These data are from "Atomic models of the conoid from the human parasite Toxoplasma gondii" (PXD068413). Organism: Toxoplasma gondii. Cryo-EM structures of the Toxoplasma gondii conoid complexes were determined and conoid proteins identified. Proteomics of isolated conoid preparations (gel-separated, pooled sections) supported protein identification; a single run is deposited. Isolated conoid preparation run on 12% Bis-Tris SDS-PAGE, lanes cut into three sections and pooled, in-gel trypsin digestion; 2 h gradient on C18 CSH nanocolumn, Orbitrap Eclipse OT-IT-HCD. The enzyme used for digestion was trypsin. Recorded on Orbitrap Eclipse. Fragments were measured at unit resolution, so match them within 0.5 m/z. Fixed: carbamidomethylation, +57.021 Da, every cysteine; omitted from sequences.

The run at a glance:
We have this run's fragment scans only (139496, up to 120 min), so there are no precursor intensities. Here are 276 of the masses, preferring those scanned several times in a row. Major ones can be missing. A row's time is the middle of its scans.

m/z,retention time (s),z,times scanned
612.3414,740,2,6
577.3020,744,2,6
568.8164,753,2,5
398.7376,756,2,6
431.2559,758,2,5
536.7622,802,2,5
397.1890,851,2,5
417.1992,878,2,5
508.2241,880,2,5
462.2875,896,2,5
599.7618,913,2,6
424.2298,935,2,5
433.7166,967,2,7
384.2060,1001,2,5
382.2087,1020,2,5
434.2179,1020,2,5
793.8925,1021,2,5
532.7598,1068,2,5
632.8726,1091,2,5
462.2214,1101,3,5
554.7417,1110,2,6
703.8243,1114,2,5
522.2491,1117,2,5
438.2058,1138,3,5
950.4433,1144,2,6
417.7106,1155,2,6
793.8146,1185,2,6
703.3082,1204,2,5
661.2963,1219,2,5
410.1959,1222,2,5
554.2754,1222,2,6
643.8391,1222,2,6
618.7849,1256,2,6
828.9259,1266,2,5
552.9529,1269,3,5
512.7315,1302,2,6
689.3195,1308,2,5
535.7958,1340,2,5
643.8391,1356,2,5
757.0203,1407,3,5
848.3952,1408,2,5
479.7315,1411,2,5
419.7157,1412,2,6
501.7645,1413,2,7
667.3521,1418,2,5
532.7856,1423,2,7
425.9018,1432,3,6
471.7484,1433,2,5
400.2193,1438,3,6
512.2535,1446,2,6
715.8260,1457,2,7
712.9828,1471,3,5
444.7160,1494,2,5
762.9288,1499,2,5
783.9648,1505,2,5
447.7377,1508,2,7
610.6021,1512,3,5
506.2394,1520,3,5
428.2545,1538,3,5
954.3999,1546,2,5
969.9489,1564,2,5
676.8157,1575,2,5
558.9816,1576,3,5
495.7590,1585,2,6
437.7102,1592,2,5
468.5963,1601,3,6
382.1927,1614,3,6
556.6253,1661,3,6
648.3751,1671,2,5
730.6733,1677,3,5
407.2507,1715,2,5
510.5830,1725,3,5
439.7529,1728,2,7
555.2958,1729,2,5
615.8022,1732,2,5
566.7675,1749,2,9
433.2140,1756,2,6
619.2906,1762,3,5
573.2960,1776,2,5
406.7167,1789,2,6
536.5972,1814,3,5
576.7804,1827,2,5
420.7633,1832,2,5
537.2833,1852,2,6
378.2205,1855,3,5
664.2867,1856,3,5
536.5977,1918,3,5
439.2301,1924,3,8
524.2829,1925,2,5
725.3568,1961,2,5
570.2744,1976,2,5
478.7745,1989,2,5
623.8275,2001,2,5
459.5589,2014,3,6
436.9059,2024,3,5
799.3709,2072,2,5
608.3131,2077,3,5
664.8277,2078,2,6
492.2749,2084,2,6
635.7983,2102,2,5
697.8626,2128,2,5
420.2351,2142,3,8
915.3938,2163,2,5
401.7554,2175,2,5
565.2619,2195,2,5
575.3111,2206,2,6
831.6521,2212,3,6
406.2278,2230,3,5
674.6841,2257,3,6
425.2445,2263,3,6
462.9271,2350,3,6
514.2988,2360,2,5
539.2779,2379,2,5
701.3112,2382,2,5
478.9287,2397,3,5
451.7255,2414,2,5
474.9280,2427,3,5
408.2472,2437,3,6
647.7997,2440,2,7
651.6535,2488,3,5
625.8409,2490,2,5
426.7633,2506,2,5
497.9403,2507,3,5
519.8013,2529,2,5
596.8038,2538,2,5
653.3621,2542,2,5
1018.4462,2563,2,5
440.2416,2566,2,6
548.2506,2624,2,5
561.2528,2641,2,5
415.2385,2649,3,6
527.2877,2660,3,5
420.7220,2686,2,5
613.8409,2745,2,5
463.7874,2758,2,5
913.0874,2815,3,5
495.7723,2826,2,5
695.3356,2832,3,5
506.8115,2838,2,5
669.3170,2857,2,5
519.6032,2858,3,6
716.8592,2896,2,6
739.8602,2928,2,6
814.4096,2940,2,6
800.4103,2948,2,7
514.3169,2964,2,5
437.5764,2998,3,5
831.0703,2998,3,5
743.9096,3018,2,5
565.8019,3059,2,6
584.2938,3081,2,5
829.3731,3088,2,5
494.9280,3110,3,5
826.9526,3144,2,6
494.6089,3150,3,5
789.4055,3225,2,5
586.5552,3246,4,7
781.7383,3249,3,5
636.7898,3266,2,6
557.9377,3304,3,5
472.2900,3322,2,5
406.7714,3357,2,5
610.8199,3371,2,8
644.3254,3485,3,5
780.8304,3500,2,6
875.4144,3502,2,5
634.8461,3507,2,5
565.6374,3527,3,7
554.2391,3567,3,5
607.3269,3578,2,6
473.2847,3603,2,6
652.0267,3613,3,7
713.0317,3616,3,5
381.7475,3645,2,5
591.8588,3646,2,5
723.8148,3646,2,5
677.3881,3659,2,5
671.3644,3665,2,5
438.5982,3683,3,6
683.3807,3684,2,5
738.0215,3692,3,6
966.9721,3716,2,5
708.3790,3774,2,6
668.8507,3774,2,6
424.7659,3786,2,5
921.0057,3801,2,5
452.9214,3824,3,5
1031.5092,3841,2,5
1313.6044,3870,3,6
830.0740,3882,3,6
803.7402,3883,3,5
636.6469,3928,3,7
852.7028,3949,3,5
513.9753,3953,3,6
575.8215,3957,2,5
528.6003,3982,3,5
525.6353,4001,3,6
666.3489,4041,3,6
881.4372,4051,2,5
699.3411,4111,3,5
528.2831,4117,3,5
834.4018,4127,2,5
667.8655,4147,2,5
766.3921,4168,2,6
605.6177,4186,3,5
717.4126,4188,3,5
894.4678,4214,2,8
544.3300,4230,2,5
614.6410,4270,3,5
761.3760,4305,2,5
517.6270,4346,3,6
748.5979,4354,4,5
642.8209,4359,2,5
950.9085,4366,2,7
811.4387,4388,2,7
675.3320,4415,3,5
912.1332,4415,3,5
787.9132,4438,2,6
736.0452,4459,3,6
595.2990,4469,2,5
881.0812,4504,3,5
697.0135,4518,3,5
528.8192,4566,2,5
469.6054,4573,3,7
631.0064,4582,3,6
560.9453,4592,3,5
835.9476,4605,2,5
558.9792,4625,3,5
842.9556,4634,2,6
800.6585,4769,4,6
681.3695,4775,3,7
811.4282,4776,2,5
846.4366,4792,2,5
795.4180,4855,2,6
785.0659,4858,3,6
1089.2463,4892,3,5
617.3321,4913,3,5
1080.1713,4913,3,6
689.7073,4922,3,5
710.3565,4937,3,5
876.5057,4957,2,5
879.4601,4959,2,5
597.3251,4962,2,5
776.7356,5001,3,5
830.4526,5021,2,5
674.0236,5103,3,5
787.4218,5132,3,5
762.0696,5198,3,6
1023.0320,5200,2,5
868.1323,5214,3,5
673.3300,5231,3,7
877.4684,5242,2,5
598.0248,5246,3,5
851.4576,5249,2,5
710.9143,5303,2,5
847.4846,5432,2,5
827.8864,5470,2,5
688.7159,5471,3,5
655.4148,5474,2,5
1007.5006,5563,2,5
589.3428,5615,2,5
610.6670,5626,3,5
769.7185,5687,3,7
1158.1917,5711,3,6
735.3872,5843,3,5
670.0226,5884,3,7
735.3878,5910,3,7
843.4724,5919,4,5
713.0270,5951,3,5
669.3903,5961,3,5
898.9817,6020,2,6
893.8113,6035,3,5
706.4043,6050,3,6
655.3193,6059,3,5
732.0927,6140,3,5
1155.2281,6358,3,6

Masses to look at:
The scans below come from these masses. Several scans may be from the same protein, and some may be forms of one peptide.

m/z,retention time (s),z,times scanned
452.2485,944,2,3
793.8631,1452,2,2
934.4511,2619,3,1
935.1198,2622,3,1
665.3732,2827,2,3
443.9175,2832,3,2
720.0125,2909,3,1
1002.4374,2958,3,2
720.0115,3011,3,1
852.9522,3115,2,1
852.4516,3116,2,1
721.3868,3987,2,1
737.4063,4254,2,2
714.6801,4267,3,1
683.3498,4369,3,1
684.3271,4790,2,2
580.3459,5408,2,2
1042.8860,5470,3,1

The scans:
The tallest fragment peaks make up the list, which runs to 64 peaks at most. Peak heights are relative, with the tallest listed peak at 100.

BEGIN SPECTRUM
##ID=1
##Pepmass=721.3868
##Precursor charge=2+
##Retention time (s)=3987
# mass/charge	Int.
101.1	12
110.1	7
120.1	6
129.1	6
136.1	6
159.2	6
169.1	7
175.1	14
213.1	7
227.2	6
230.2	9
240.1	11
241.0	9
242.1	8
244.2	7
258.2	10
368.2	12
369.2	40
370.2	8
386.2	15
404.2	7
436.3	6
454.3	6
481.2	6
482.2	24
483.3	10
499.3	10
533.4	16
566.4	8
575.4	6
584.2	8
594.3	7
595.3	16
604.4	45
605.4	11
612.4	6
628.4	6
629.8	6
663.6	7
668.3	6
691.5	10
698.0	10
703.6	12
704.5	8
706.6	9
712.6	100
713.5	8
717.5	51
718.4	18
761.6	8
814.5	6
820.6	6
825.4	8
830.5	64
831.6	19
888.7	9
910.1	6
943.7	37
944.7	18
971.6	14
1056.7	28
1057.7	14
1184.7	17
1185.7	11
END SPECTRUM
Proposed peptides:
  QEQLLLLAENDR [99%]
Ion assignments:
712.6  prec-H2O++
830.5  y7
717.5  y6
604.4  y5
369.2  b3-NH3
943.7  y8
1056.7  y9
482.2  b4-NH3
831.6  y7 isotope
944.7  y8 isotope
718.4  y6 isotope
1184.7  y10
595.3  b5-NH3
533.4  y4
386.2  b3
1057.7  y9 isotope
175.1  y1
101.1  a1
368.2  b3-H2O
240.1  b2-H2O
1185.7  y10 isotope
605.4  y5 isotope
483.3  b4-NH3 isotope
499.3  b4
258.2  b2
230.2  a2
370.2  b3-NH3 isotope
404.2  y3
594.3  b5-H2O
612.4  b5
820.6  b7-H2O
481.2  b4-H2O

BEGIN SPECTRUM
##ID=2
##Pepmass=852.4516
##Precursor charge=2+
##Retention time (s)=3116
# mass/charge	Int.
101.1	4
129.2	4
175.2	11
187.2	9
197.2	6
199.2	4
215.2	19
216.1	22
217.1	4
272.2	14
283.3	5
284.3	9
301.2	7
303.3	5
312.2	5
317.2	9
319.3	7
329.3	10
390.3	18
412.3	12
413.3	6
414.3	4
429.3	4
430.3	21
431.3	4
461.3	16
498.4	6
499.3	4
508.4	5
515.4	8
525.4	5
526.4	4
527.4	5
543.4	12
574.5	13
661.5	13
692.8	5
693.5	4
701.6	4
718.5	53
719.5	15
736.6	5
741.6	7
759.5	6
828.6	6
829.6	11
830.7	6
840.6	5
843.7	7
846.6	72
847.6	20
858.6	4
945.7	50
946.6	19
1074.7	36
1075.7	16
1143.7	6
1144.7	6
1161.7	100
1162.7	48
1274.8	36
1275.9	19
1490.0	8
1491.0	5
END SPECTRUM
Proposed peptides:
  LTSQLSEVQGSLASQR [99%]
Ion assignments:
1161.7  y11
846.6  y8
718.5  y7
945.7  y9
1162.7  y11 isotope
1074.7  y10
1274.8  y12
430.3  b4
847.6  y8 isotope
946.6  y9 isotope
215.2  b2
1275.9  y12 isotope
390.3  y3
461.3  y4
1075.7  y10 isotope
719.5  y7 isotope
574.5  y5
661.5  y6
543.4  b5
412.3  b4-H2O
829.6  y8-NH3
175.2  y1
284.3  b3-H2O
187.2  a2
515.4  a5
1490.0  y14
843.7  prec-H2O++
741.6  b7-H2O
830.7  y8-NH3 isotope
1143.7  y11-H2O
828.6  y8-H2O
759.5  b7
197.2  b2-H2O
840.6  b8-H2O
736.6  y14-H2O++
1491.0  y14 isotope
303.3  y2
525.4  b5-H2O
431.3  b4 isotope
858.6  b8

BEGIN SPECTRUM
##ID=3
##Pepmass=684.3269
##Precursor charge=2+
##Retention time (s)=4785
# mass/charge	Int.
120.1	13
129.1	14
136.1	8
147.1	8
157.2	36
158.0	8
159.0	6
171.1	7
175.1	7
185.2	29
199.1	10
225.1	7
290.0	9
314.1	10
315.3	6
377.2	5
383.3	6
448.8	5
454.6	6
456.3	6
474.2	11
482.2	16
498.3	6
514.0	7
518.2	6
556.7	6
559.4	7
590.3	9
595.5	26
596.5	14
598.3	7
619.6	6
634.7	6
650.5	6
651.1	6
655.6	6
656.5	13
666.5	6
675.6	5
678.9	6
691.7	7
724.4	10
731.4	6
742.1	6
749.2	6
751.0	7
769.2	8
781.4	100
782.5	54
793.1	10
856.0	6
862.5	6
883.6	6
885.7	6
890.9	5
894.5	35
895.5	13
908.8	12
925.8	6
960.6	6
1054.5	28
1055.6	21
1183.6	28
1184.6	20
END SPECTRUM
Proposed peptides:
  ALECLGELFCR [99%]
Ion assignments:
781.4  y6
782.5  y6 isotope
157.2  a2
894.5  y7
185.2  b2
1183.6  y9
1054.5  y8
595.5  y4
1055.6  y8 isotope
1184.6  y9 isotope
482.2  y3
895.5  y7 isotope
120.1  immonium F
474.2  b4
314.1  b3
724.4  y5
175.1  y1
559.4  a5
456.3  b4-H2O

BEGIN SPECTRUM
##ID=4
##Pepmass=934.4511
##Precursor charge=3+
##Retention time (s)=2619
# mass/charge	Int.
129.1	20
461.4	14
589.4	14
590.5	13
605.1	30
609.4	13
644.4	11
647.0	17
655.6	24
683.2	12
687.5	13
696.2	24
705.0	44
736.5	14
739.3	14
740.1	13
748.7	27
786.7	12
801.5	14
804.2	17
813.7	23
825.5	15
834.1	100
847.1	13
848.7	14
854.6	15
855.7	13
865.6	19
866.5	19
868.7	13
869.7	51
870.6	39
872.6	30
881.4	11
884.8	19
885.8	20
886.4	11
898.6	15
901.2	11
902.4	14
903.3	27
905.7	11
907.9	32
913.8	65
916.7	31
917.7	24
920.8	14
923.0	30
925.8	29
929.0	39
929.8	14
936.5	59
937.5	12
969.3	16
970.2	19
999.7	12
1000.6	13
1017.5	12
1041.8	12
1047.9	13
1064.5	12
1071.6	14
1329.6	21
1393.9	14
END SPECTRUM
Proposed peptides:
  KEEEKGQLEHTVSELQAEM(+15.99)QSAQR [99%]
Ion assignments:
834.1  b22+++
936.5  y8
869.7  b15++
705.0  b12++
605.1  b10++
748.7  b13++
655.6  b11++
865.6  y7
969.3  b17++
589.4  y5 or y10++
736.5  y6
461.4  y4
1071.6  b9
1064.5  y9
937.5  y8 isotope
644.4  b5

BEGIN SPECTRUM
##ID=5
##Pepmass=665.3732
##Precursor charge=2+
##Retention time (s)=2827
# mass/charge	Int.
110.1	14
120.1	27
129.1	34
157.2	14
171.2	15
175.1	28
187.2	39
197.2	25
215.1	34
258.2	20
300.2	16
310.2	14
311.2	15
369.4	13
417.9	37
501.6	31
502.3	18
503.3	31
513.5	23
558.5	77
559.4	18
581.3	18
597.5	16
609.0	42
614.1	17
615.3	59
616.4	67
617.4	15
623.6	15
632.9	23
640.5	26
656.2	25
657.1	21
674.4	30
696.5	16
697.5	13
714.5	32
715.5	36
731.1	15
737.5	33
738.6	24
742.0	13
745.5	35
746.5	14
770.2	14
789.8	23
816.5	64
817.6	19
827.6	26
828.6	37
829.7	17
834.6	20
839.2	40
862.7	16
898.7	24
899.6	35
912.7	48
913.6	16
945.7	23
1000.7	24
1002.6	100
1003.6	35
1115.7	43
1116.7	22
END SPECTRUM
Proposed peptides:
  LTLGEAAEEIKR [99%]
Ion assignments:
1002.6  y9
558.5  y10++
816.5  y7
1115.7  y10
609.0  y11++
187.2  a2
745.5  y6
1003.6  y9 isotope
215.1  b2
674.4  y5
175.1  y1
197.2  b2-H2O
945.7  y8
1116.7  y10 isotope
817.6  y7 isotope
310.2  b3-H2O
746.5  y6 isotope
157.2  y1-H2O

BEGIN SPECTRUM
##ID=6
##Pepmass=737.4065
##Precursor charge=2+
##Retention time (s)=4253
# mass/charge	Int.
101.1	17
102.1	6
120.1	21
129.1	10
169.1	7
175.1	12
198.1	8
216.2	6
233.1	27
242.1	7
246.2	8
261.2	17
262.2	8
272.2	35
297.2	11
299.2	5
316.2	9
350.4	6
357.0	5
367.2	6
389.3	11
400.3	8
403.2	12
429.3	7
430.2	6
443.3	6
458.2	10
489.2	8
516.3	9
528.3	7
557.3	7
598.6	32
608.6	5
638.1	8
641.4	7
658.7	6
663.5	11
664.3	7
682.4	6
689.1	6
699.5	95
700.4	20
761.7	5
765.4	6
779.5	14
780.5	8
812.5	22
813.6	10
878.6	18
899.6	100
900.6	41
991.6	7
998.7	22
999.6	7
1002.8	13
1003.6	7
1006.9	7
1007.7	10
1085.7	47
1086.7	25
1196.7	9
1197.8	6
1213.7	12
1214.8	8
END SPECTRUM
Proposed peptides:
  FLQSVSLPINEAR [99%]
Ion assignments:
899.6  y8
699.5  y6
1085.7  y10
900.6  y8 isotope
598.6  y11-H2O++
233.1  a2
1086.7  y10 isotope
812.5  y7
998.7  y9
700.4  y6 isotope
261.2  b2
1213.7  y11
175.1  y1
389.3  b3
458.2  b4-H2O
813.6  y7 isotope
1196.7  y11-NH3
246.2  y2
1214.8  y11 isotope
489.2  y4
999.6  y9 isotope
557.3  b5-H2O
1197.8  y11-NH3 isotope
682.4  y6-NH3
350.4  y6++

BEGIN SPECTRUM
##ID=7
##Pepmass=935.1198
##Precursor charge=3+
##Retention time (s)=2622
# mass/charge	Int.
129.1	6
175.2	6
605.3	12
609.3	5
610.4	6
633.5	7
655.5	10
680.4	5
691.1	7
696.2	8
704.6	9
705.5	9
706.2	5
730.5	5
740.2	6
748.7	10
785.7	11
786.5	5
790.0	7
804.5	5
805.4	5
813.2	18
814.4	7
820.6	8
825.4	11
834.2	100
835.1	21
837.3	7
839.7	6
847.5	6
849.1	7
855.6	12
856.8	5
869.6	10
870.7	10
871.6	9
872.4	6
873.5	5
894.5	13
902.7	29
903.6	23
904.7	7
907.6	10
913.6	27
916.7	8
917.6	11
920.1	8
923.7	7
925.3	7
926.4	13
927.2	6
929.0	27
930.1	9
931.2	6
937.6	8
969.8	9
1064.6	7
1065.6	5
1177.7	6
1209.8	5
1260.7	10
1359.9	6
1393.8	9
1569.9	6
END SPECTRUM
Proposed peptides:
  KEEEKGQLEHTVSELQAEM(+15.99)QSAQR via the M+2 peak [45%]
Ion assignments:
813.2  b14++
748.7  b13++
655.5  b11++
869.6  b15++
1393.8  y12
704.6  b12++
1064.6  y9
175.2  y1
1177.7  y10
1065.6  y9 isotope

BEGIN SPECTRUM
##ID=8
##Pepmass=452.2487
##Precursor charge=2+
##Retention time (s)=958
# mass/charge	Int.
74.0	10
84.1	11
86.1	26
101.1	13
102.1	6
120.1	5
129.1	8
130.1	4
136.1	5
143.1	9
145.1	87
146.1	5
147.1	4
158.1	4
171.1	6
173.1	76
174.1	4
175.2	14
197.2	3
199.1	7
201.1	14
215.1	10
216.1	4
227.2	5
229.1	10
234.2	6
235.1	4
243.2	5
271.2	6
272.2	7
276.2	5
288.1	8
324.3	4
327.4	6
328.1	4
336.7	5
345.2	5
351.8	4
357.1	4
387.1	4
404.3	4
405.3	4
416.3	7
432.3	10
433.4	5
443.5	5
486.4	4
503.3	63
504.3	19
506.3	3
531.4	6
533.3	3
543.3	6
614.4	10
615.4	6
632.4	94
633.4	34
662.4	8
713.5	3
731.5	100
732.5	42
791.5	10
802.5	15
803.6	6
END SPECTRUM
Proposed peptides:
  TAVESQLR [99%]
Ion assignments:
731.5  y6
632.4  y5
145.1  a2
173.1  b2
503.3  y4
732.5  y6 isotope
633.4  y5 isotope
86.1  immonium L/I
504.3  y4 isotope
802.5  y7
175.2  y1
614.4  y5-H2O
74.0  a1
416.3  y3
272.2  b3
803.6  y7 isotope
271.2  y2-NH3
158.1  y1-NH3
713.5  y6-H2O

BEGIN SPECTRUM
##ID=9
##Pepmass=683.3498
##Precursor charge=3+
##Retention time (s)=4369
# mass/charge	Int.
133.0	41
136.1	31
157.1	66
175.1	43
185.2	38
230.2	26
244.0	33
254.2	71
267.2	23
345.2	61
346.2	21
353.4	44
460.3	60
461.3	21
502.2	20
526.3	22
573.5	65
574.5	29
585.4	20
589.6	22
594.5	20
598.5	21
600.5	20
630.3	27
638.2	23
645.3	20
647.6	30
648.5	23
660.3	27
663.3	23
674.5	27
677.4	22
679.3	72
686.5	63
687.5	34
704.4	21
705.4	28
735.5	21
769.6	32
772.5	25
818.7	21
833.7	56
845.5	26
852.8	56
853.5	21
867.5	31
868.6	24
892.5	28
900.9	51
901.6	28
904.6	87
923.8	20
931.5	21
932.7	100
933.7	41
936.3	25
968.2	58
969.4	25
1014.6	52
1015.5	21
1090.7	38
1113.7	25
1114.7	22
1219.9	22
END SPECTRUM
Proposed peptides:
  LACYAIHETGVM(+15.99)LLDVAR [99%]
Ion assignments:
932.7  y8 or y16++
679.3  y12++
157.1  a2 or y1-H2O
573.5  y5
686.5  y6
345.2  y3 or b3
460.3  y4
968.2  y17++
852.8  y15++ or b15++
833.7  y7
175.1  y1
1090.7  y10
185.2  b2
687.5  y6 isotope
136.1  immonium Y
574.5  y5 isotope
674.5  b6-H2O
1219.9  y11
461.3  y4 isotope
735.5  y13++

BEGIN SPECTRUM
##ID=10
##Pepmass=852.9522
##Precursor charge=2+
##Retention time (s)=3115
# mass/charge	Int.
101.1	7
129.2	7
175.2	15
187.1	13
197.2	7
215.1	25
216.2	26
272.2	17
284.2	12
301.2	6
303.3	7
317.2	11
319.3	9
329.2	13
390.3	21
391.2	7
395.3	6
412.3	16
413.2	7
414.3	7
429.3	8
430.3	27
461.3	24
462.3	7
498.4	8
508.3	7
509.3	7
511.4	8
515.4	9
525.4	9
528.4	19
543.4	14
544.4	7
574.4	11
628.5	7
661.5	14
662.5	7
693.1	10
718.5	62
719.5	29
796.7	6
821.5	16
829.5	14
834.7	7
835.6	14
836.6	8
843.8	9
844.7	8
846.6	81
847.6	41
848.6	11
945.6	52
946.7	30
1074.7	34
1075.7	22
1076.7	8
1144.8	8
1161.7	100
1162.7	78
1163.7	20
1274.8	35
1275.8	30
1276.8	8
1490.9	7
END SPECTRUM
Proposed peptides:
  LTSQLSEVQGSLASQR via the M+1 peak [99%]
Ion assignments:
1161.7  y11
846.6  y8
1162.7  y11 isotope
718.5  y7
945.6  y9
847.6  y8 isotope
1274.8  y12
1074.7  y10
946.7  y9 isotope
1275.8  y12 isotope
719.5  y7 isotope
430.3  b4
215.1  b2
461.3  y4
1075.7  y10 isotope
390.3  y3
412.3  b4-H2O
175.2  y1
829.5  y8-NH3
543.4  b5
661.5  y6
187.1  a2
284.2  b3-H2O
574.4  y5
693.1  y13-H2O++
515.4  a5
525.4  b5-H2O
843.8  prec-H2O++
1144.8  y11-NH3
462.3  y4 isotope
197.2  b2-H2O
662.5  y6 isotope
391.2  y3 isotope
303.3  y2

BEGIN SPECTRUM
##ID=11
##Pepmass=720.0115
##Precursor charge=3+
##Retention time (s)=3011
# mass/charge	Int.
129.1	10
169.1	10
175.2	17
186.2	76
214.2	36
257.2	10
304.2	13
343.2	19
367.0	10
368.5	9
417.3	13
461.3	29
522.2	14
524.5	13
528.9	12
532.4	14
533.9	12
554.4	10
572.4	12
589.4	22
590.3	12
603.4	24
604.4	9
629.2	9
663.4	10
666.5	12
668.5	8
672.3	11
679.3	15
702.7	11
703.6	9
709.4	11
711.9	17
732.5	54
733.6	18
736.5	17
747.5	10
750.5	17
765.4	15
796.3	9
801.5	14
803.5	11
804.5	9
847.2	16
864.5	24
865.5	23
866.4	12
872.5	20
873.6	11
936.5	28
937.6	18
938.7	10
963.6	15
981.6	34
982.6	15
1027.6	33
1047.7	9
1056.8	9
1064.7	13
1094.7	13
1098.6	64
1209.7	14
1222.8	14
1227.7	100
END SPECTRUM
Compared with scan 4, the neutral mass is about 643.32 Da lighter. The peaks in common include that scan's y4, y6, y8 and y9.
Proposed peptides:
  GQLEHTVSELQAEM(+15.99)QSAQR [99%]
Ion assignments:
186.2  b2
981.6  b9
461.3  y4
936.5  y8
589.4  y5
937.6  y8 isotope
711.9  b13++
736.5  y6
175.2  y1
982.6  b9 isotope
765.4  b7
1222.8  b11
1064.7  y9
1094.7  b10
572.4  y5-NH3
666.5  b6
169.1  b2-NH3

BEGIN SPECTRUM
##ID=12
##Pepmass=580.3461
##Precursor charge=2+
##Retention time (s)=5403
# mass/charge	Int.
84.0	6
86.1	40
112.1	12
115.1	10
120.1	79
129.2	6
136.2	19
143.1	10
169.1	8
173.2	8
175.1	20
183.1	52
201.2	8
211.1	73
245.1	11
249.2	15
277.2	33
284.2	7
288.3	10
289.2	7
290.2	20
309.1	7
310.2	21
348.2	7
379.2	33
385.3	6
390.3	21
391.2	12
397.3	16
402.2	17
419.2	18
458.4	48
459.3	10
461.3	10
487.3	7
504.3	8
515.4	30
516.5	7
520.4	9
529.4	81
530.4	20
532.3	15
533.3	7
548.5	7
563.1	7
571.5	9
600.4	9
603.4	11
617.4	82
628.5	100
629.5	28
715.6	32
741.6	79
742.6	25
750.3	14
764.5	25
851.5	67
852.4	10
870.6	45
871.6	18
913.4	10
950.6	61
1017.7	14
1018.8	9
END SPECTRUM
Proposed peptides:
  AAFELVAGLLR [99%]
Ion assignments:
628.5  y6
529.4  y5
120.1  immonium F
741.6  y7
458.4  y4
870.6  y8
86.1  immonium L/I
629.5  y6 isotope
742.6  y7 isotope
290.2  b3
175.1  y1
530.4  y5 isotope
419.2  b4
871.6  y8 isotope
402.2  b4-NH3
532.3  b5
1017.7  y9
603.4  a6
115.1  a2
143.1  b2
288.3  y2
459.3  y4 isotope
571.5  prec-H2O++
1018.8  y9 isotope
504.3  a5
533.3  b5 isotope

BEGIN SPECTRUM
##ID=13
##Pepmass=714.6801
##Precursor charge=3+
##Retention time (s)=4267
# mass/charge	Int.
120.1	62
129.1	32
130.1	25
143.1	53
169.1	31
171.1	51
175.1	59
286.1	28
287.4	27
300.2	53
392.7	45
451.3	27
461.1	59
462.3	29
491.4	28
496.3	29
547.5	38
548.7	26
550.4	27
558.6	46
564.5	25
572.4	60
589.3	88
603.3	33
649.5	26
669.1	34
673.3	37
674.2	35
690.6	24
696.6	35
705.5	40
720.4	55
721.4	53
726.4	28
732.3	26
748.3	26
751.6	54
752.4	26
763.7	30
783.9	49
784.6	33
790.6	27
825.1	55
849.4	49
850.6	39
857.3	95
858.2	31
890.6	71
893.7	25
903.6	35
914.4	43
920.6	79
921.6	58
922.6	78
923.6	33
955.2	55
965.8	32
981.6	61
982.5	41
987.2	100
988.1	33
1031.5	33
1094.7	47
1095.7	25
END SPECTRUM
Relative to scan 11, the neutral mass is about 15.99 Da lighter. Shared peaks include that scan's b9, b10, y1, y4 and y5. Shifted by that mass: scan 11's y6 to 720.4.
Proposed peptides:
  GQLEHTVSELQAEMQSAQR [99%]
Ion assignments:
589.3  y5
920.6  y8 or b17++
922.6  y16++
981.6  b9
461.1  y4
175.1  y1
720.4  y6
849.4  y7
1094.7  b10
982.5  b9 isotope
286.1  y2-NH3
491.4  b9++
748.3  b7-NH3
1095.7  b10 isotope

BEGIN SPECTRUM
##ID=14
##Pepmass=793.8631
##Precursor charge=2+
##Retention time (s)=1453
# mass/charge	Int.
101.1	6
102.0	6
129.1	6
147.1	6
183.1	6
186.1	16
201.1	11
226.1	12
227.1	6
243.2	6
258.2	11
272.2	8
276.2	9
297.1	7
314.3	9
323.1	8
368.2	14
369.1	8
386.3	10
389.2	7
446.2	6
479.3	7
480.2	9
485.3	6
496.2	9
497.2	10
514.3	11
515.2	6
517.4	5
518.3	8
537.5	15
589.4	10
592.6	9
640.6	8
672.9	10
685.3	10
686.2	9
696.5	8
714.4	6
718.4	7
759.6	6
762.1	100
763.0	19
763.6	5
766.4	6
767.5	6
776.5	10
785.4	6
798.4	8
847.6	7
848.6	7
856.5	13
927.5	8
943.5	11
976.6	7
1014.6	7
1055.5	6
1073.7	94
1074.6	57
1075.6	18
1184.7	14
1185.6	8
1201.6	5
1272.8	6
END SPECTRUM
Proposed peptides:
  EAANQPEEEAEIEK [99%]
Ion assignments:
1073.7  y9
1074.6  y9 isotope
537.5  y9++
1184.7  y10-NH3
368.2  b4-H2O
514.3  b5
201.1  b2
258.2  y2-H2O
386.3  b4
497.2  b5-NH3
589.4  y5
496.2  b5-H2O
276.2  y2
1185.6  y10-NH3 isotope
518.3  y4
272.2  b3
389.2  y3
847.6  y7
718.4  y6
976.6  y8
147.1  y1
129.1  y1-H2O
1055.5  y9-H2O
183.1  b2-H2O
1201.6  y10

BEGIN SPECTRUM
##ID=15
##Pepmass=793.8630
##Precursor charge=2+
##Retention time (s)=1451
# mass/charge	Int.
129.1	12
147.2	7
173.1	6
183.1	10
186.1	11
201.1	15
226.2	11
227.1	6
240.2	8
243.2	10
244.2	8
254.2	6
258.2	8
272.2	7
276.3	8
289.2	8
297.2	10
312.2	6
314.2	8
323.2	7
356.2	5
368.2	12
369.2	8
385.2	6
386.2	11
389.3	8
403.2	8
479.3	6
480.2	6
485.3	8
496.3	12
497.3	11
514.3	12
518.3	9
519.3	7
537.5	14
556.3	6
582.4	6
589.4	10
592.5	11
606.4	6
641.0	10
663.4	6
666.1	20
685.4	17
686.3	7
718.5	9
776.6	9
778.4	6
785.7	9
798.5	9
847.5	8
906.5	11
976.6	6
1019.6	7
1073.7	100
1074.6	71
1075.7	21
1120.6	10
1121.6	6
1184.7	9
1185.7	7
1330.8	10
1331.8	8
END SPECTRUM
The same precursor as scan 14 and at about the same time. Shared peaks include scan 14's y3, y4, y5, y6, y7, y8, y9 and y9++.
Proposed peptides:
  EAANQPEEEAEIEK [99%]
Ion assignments:
1073.7  y9
1074.6  y9 isotope
201.1  b2
537.5  y9++
129.1  y1-H2O
514.3  b5
368.2  b4-H2O
496.3  b5-H2O
592.5  y10-H2O++
386.2  b4
589.4  y5
183.1  b2-H2O
718.5  y6
518.3  y4
847.5  y7
276.3  y2
258.2  y2-H2O
389.3  y3
272.2  b3
147.2  y1
976.6  y8
173.1  a2
254.2  b3-H2O

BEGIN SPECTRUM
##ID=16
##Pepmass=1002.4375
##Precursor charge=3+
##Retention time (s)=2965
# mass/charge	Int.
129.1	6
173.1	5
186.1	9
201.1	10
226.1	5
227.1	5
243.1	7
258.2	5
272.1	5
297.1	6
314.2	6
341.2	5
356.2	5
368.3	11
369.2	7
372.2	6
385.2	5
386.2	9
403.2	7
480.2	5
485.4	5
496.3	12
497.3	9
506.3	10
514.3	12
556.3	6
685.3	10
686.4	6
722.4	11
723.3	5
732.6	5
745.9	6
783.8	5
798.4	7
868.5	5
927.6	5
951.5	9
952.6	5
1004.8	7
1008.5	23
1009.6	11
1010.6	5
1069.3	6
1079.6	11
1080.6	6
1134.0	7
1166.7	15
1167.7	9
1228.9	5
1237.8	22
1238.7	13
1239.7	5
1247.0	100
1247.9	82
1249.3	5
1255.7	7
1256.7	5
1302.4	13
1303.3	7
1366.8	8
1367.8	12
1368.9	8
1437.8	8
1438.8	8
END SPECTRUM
Relative to scan 14, the neutral mass is about 1418.58 Da heavier. The peaks in common include scan 14's b2, b3, b4 and b5. Shifted by that mass, divided by the ion's charge: that scan's y9++ to 1247.0 (y24++ here).
Proposed peptides:
  EAANQPEEEAEIEKAEASAGGGDTDTEEK [99%]
Ion assignments:
1247.0  y24++
1008.5  y10
1237.8  y24-H2O++ or y13
1166.7  y12
496.3  b5-H2O
514.3  b5
1367.8  y26++
722.4  y6
1079.6  y11
368.3  b4-H2O
1009.6  y10 isotope
506.3  y4
201.1  b2
386.2  b4
1167.7  y12 isotope
951.5  y9
1366.8  y14
1437.8  y15
1004.8  y20++
129.1  y1-H2O
1069.3  y21++
1080.6  y11 isotope
952.6  y9 isotope
272.1  b3

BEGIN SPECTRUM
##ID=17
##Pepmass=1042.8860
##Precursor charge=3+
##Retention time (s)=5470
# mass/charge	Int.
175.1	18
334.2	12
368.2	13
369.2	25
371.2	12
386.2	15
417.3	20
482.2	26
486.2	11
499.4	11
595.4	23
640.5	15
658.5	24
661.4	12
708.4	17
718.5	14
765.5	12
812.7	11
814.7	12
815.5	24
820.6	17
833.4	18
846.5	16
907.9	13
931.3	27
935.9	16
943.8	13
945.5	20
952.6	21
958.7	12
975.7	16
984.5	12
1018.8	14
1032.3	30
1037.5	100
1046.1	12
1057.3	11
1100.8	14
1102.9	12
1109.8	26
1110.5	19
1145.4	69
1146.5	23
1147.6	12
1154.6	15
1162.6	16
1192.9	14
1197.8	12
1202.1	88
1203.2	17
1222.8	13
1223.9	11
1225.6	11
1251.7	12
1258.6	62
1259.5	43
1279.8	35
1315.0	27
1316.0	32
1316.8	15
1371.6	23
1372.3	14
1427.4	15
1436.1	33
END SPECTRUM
Against scan 2, the neutral mass is about 1422.75 Da heavier. Recurring here: scan 2's y1, y6, y7, y8 and y9.
Proposed peptides:
  QEQLLLLAENDRLTSQLSEVQGSLASQR [90%]
Ion assignments:
1145.4  y21++
1258.6  y23++
1315.0  y24++
482.2  b4-NH3
1109.8  y20++
369.2  b3-NH3
1371.6  y25++
595.4  b5-NH3
945.5  y9
175.1  y1
708.4  b6-NH3
846.5  y8
386.2  b3
718.5  y7
368.2  b3-H2O
661.4  y6
499.4  b4

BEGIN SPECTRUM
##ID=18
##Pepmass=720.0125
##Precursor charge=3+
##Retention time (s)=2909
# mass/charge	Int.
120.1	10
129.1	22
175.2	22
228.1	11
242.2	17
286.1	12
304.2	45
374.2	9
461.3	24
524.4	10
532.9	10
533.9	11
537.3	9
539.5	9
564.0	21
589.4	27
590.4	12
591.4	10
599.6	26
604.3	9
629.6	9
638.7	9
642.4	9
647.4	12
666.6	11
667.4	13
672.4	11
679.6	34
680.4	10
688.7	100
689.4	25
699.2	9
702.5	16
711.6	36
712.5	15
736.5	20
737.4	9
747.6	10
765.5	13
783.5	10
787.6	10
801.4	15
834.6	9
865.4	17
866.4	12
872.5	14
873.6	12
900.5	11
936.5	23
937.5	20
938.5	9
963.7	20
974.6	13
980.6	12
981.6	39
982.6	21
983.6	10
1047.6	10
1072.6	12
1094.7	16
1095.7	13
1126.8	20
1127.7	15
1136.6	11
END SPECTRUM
Same precursor as scan 11, but 2 min earlier. Recurring here: that scan's b9, b10, b13++, y1, y4, y5, y6 and y8.
Proposed peptides:
  GQLEHTVSELQAEM(+15.99)QSAQR [99%]
Ion assignments:
688.7  y12-H2O++
981.6  b9
711.6  b13++
589.4  y5
461.3  y4
936.5  y8
175.2  y1
982.6  b9 isotope
736.5  y6
865.4  y7
1094.7  b10
1095.7  b10 isotope
765.5  b7
647.4  b12++
590.4  y5 isotope
866.4  y7 isotope
532.9  y9++
1047.6  y9-NH3
537.3  a5
737.4  y6 isotope

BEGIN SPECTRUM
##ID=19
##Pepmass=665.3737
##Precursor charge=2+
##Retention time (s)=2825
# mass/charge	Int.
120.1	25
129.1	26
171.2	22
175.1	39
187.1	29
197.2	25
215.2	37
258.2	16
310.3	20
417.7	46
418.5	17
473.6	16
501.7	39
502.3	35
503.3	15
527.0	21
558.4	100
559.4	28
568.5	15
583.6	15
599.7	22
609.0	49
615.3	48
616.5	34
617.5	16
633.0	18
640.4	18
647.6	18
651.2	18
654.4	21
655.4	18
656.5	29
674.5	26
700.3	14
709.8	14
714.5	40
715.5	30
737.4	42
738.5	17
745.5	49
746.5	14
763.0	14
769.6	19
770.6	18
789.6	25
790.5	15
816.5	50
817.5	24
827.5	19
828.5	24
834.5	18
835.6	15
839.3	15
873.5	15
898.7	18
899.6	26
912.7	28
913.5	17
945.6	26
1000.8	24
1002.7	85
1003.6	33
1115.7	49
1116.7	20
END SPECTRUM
Same precursor as scan 5 and at about the same time. Recurring here: scan 5's y5, y6, y7, y8, y9, y10, y10++ and y11++.
Proposed peptides:
  LTLGEAAEEIKR [99%]
Ion assignments:
558.4  y10++
1002.7  y9
816.5  y7
745.5  y6
1115.7  y10
609.0  y11++
175.1  y1
501.7  y9++
215.2  b2
1003.6  y9 isotope
674.5  y5
945.6  y8
197.2  b2-H2O
817.5  y7 isotope
1116.7  y10 isotope
310.3  b3-H2O
473.6  y8++
746.5  y6 isotope

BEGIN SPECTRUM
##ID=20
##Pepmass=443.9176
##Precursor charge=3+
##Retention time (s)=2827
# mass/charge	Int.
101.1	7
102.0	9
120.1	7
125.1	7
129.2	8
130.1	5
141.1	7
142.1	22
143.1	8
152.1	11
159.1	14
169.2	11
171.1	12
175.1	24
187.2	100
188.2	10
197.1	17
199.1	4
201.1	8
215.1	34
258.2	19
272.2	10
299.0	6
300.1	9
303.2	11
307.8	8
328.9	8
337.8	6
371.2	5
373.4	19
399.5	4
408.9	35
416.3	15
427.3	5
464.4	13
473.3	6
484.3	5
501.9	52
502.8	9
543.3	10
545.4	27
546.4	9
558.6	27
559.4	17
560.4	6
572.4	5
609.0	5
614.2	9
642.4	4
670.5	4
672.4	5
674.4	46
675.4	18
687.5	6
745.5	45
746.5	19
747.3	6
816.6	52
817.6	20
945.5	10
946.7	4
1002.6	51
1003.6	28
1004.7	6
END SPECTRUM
The same neutral mass as scan 5, at another charge and at about the same time. Recurring here: scan 5's y1, y5, y6, y7, y8, y9, y10++ and y11++.
Proposed peptides:
  LTLGEAAEEIKR [99%]
Ion assignments:
187.2  a2
501.9  y9++
816.6  y7
1002.6  y9
674.4  y5
745.5  y6
408.9  y7++
215.1  b2
1003.6  y9 isotope
545.4  y4
558.6  y10++
175.1  y1
817.6  y7 isotope
373.4  y6++
746.5  y6 isotope
675.4  y5 isotope
197.1  b2-H2O
416.3  y3
464.4  y8-H2O++
303.2  y2
152.1  y2++
945.5  y8
546.4  y4 isotope
337.8  y5++
473.3  y8++
609.0  y11++
946.7  y8 isotope

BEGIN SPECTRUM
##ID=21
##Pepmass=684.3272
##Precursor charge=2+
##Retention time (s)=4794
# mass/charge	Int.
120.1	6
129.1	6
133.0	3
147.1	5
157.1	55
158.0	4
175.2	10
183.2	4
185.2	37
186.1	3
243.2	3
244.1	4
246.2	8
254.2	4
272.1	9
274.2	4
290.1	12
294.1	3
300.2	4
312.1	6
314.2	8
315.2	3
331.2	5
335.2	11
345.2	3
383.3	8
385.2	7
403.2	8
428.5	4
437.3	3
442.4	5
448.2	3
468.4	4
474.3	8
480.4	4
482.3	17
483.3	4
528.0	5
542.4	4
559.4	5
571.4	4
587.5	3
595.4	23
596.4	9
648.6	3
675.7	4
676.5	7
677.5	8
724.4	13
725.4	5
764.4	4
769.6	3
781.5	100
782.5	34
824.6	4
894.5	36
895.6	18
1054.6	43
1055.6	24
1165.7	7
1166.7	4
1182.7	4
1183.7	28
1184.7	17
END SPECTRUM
Same precursor as scan 3 and at about the same time. The peaks in common include scan 3's y1, y3, y4, y5, y6, y7, y8 and y9.
Proposed peptides:
  ALECLGELFCR [99%]
Ion assignments:
781.5  y6
157.1  a2 or y1-H2O
1054.6  y8
185.2  b2
894.5  y7
782.5  y6 isotope
1183.7  y9
1055.6  y8 isotope
595.4  y4
895.6  y7 isotope
1184.7  y9 isotope
482.3  y3
724.4  y5
335.2  y2
175.2  y1
596.4  y4 isotope
314.2  b3
474.3  b4
120.1  immonium F
559.4  a5
725.4  y5 isotope
528.0  y8++
483.3  y3 isotope
764.4  y6-NH3
587.5  b5

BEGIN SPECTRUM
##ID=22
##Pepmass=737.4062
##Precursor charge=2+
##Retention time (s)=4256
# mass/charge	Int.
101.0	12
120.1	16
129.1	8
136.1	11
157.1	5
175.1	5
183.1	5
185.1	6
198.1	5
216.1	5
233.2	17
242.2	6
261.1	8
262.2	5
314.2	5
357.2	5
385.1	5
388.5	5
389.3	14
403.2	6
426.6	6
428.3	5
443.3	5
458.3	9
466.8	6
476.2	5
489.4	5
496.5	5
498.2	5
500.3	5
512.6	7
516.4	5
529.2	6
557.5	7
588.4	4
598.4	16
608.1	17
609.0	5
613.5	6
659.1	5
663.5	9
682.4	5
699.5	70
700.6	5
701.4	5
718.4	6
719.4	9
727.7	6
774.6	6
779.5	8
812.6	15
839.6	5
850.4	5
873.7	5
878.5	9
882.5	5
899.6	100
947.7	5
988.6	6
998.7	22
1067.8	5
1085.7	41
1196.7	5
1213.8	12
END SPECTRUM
The same precursor as scan 6 and at about the same time. Shared peaks include that scan's y1, y4, y6, y7, y8, y9, y10 and y11.
Proposed peptides:
  FLQSVSLPINEAR [99%]
Ion assignments:
899.6  y8
699.5  y6
1085.7  y10
998.7  y9
233.2  a2
598.4  y11-H2O++
812.6  y7
389.3  b3
1213.8  y11
458.3  b4-H2O
261.1  b2
557.5  b5-H2O
357.2  y3-H2O
682.4  y6-NH3
700.6  y6 isotope
489.4  y4
175.1  y1
476.2  b4
1196.7  y11-NH3
882.5  y8-NH3

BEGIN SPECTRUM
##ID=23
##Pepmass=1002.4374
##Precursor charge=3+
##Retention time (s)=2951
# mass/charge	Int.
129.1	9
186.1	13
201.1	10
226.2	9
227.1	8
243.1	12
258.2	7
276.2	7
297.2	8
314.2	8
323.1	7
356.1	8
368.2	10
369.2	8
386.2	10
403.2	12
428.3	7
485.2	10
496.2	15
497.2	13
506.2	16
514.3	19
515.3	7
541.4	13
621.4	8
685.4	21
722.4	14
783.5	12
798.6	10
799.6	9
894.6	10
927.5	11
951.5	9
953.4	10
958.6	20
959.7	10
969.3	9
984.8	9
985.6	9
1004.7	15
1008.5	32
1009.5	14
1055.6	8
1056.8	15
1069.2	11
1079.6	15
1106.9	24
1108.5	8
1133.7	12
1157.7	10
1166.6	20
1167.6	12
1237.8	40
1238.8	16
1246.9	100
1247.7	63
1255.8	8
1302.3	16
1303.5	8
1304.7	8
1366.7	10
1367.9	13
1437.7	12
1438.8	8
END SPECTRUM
Same precursor as scan 16 and at about the same time. Shared peaks include that scan's y11, y12, y14, y15, y20++, y21++, y24++ and y26++.
Proposed peptides:
  EAANQPEEEAEIEKAEASAGGGDTDTEEK [99%]
Ion assignments:
1246.9  y24++
1237.8  y13 or y24-H2O++
1008.5  y10
1166.6  y12
514.3  b5
506.2  y4
1004.7  y20++
1056.8  b21++
1079.6  y11
1009.5  y10 isotope
722.4  y6
1367.9  y26++
1167.6  y12 isotope
1133.7  y22++ or b23-H2O++
1437.7  y15
783.5  y16++
1069.2  y21++
201.1  b2
386.2  b4
1366.7  y14
368.2  b4-H2O
951.5  y9
969.3  y19++
621.4  y5
276.2  y2
258.2  y2-H2O
515.3  b5 isotope

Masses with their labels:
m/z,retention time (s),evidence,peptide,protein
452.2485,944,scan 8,TAVESQLR,Uncharacterized protein (S8F5F5)
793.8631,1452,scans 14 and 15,EAANQPEEEAEIEK,Uncharacterized protein (S8F5F5)
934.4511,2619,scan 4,KEEEKGQLEHTVSELQAEM(+15.99)QSAQR,Uncharacterized protein (S8F5F5)
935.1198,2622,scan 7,KEEEKGQLEHTVSELQAEM(+15.99)QSAQR via the M+2 peak (only a guess),"Uncharacterized protein (S8F5F5), if the peptide is right"
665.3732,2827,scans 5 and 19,LTLGEAAEEIKR,Uncharacterized protein (S8F5F5)
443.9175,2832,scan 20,LTLGEAAEEIKR,Uncharacterized protein (S8F5F5)
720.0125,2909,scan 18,GQLEHTVSELQAEM(+15.99)QSAQR,Uncharacterized protein (S8F5F5)
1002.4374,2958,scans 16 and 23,EAANQPEEEAEIEKAEASAGGGDTDTEEK,Uncharacterized protein (S8F5F5)
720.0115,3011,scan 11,GQLEHTVSELQAEM(+15.99)QSAQR,Uncharacterized protein (S8F5F5)
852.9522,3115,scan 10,LTSQLSEVQGSLASQR via the M+1 peak,Uncharacterized protein (S8F5F5)
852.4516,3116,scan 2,LTSQLSEVQGSLASQR,Uncharacterized protein (S8F5F5)
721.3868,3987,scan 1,QEQLLLLAENDR,Uncharacterized protein (S8F5F5)
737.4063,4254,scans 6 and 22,FLQSVSLPINEAR,Uncharacterized protein (S8F5F5)
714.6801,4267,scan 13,GQLEHTVSELQAEMQSAQR,Uncharacterized protein (S8F5F5)
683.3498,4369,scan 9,LACYAIHETGVM(+15.99)LLDVAR,Uncharacterized protein (S8F5F5)
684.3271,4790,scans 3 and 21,ALECLGELFCR,Uncharacterized protein (S8F5F5)
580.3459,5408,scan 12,AAFELVAGLLR,Uncharacterized protein (S8F5F5)
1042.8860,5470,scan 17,QEQLLLLAENDRLTSQLSEVQGSLASQR,Uncharacterized protein (S8F5F5)

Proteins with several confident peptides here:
- Scans 1, 2, 3, 4, 5, 6, 8, 9, 10, 11, 12, 13, 14, 15, 16, 17, 18, 19, 20, 21, 22 and 23: 13 peptides of Uncharacterized protein (TGME49_274160, S8F5F5). These scans cover residues 25-36, 51-74, 103-115, 127-137, 176-183, 187-214, 216-244, 257-267 and 281-298 of its 525 residues. Scan 7 may belong here too.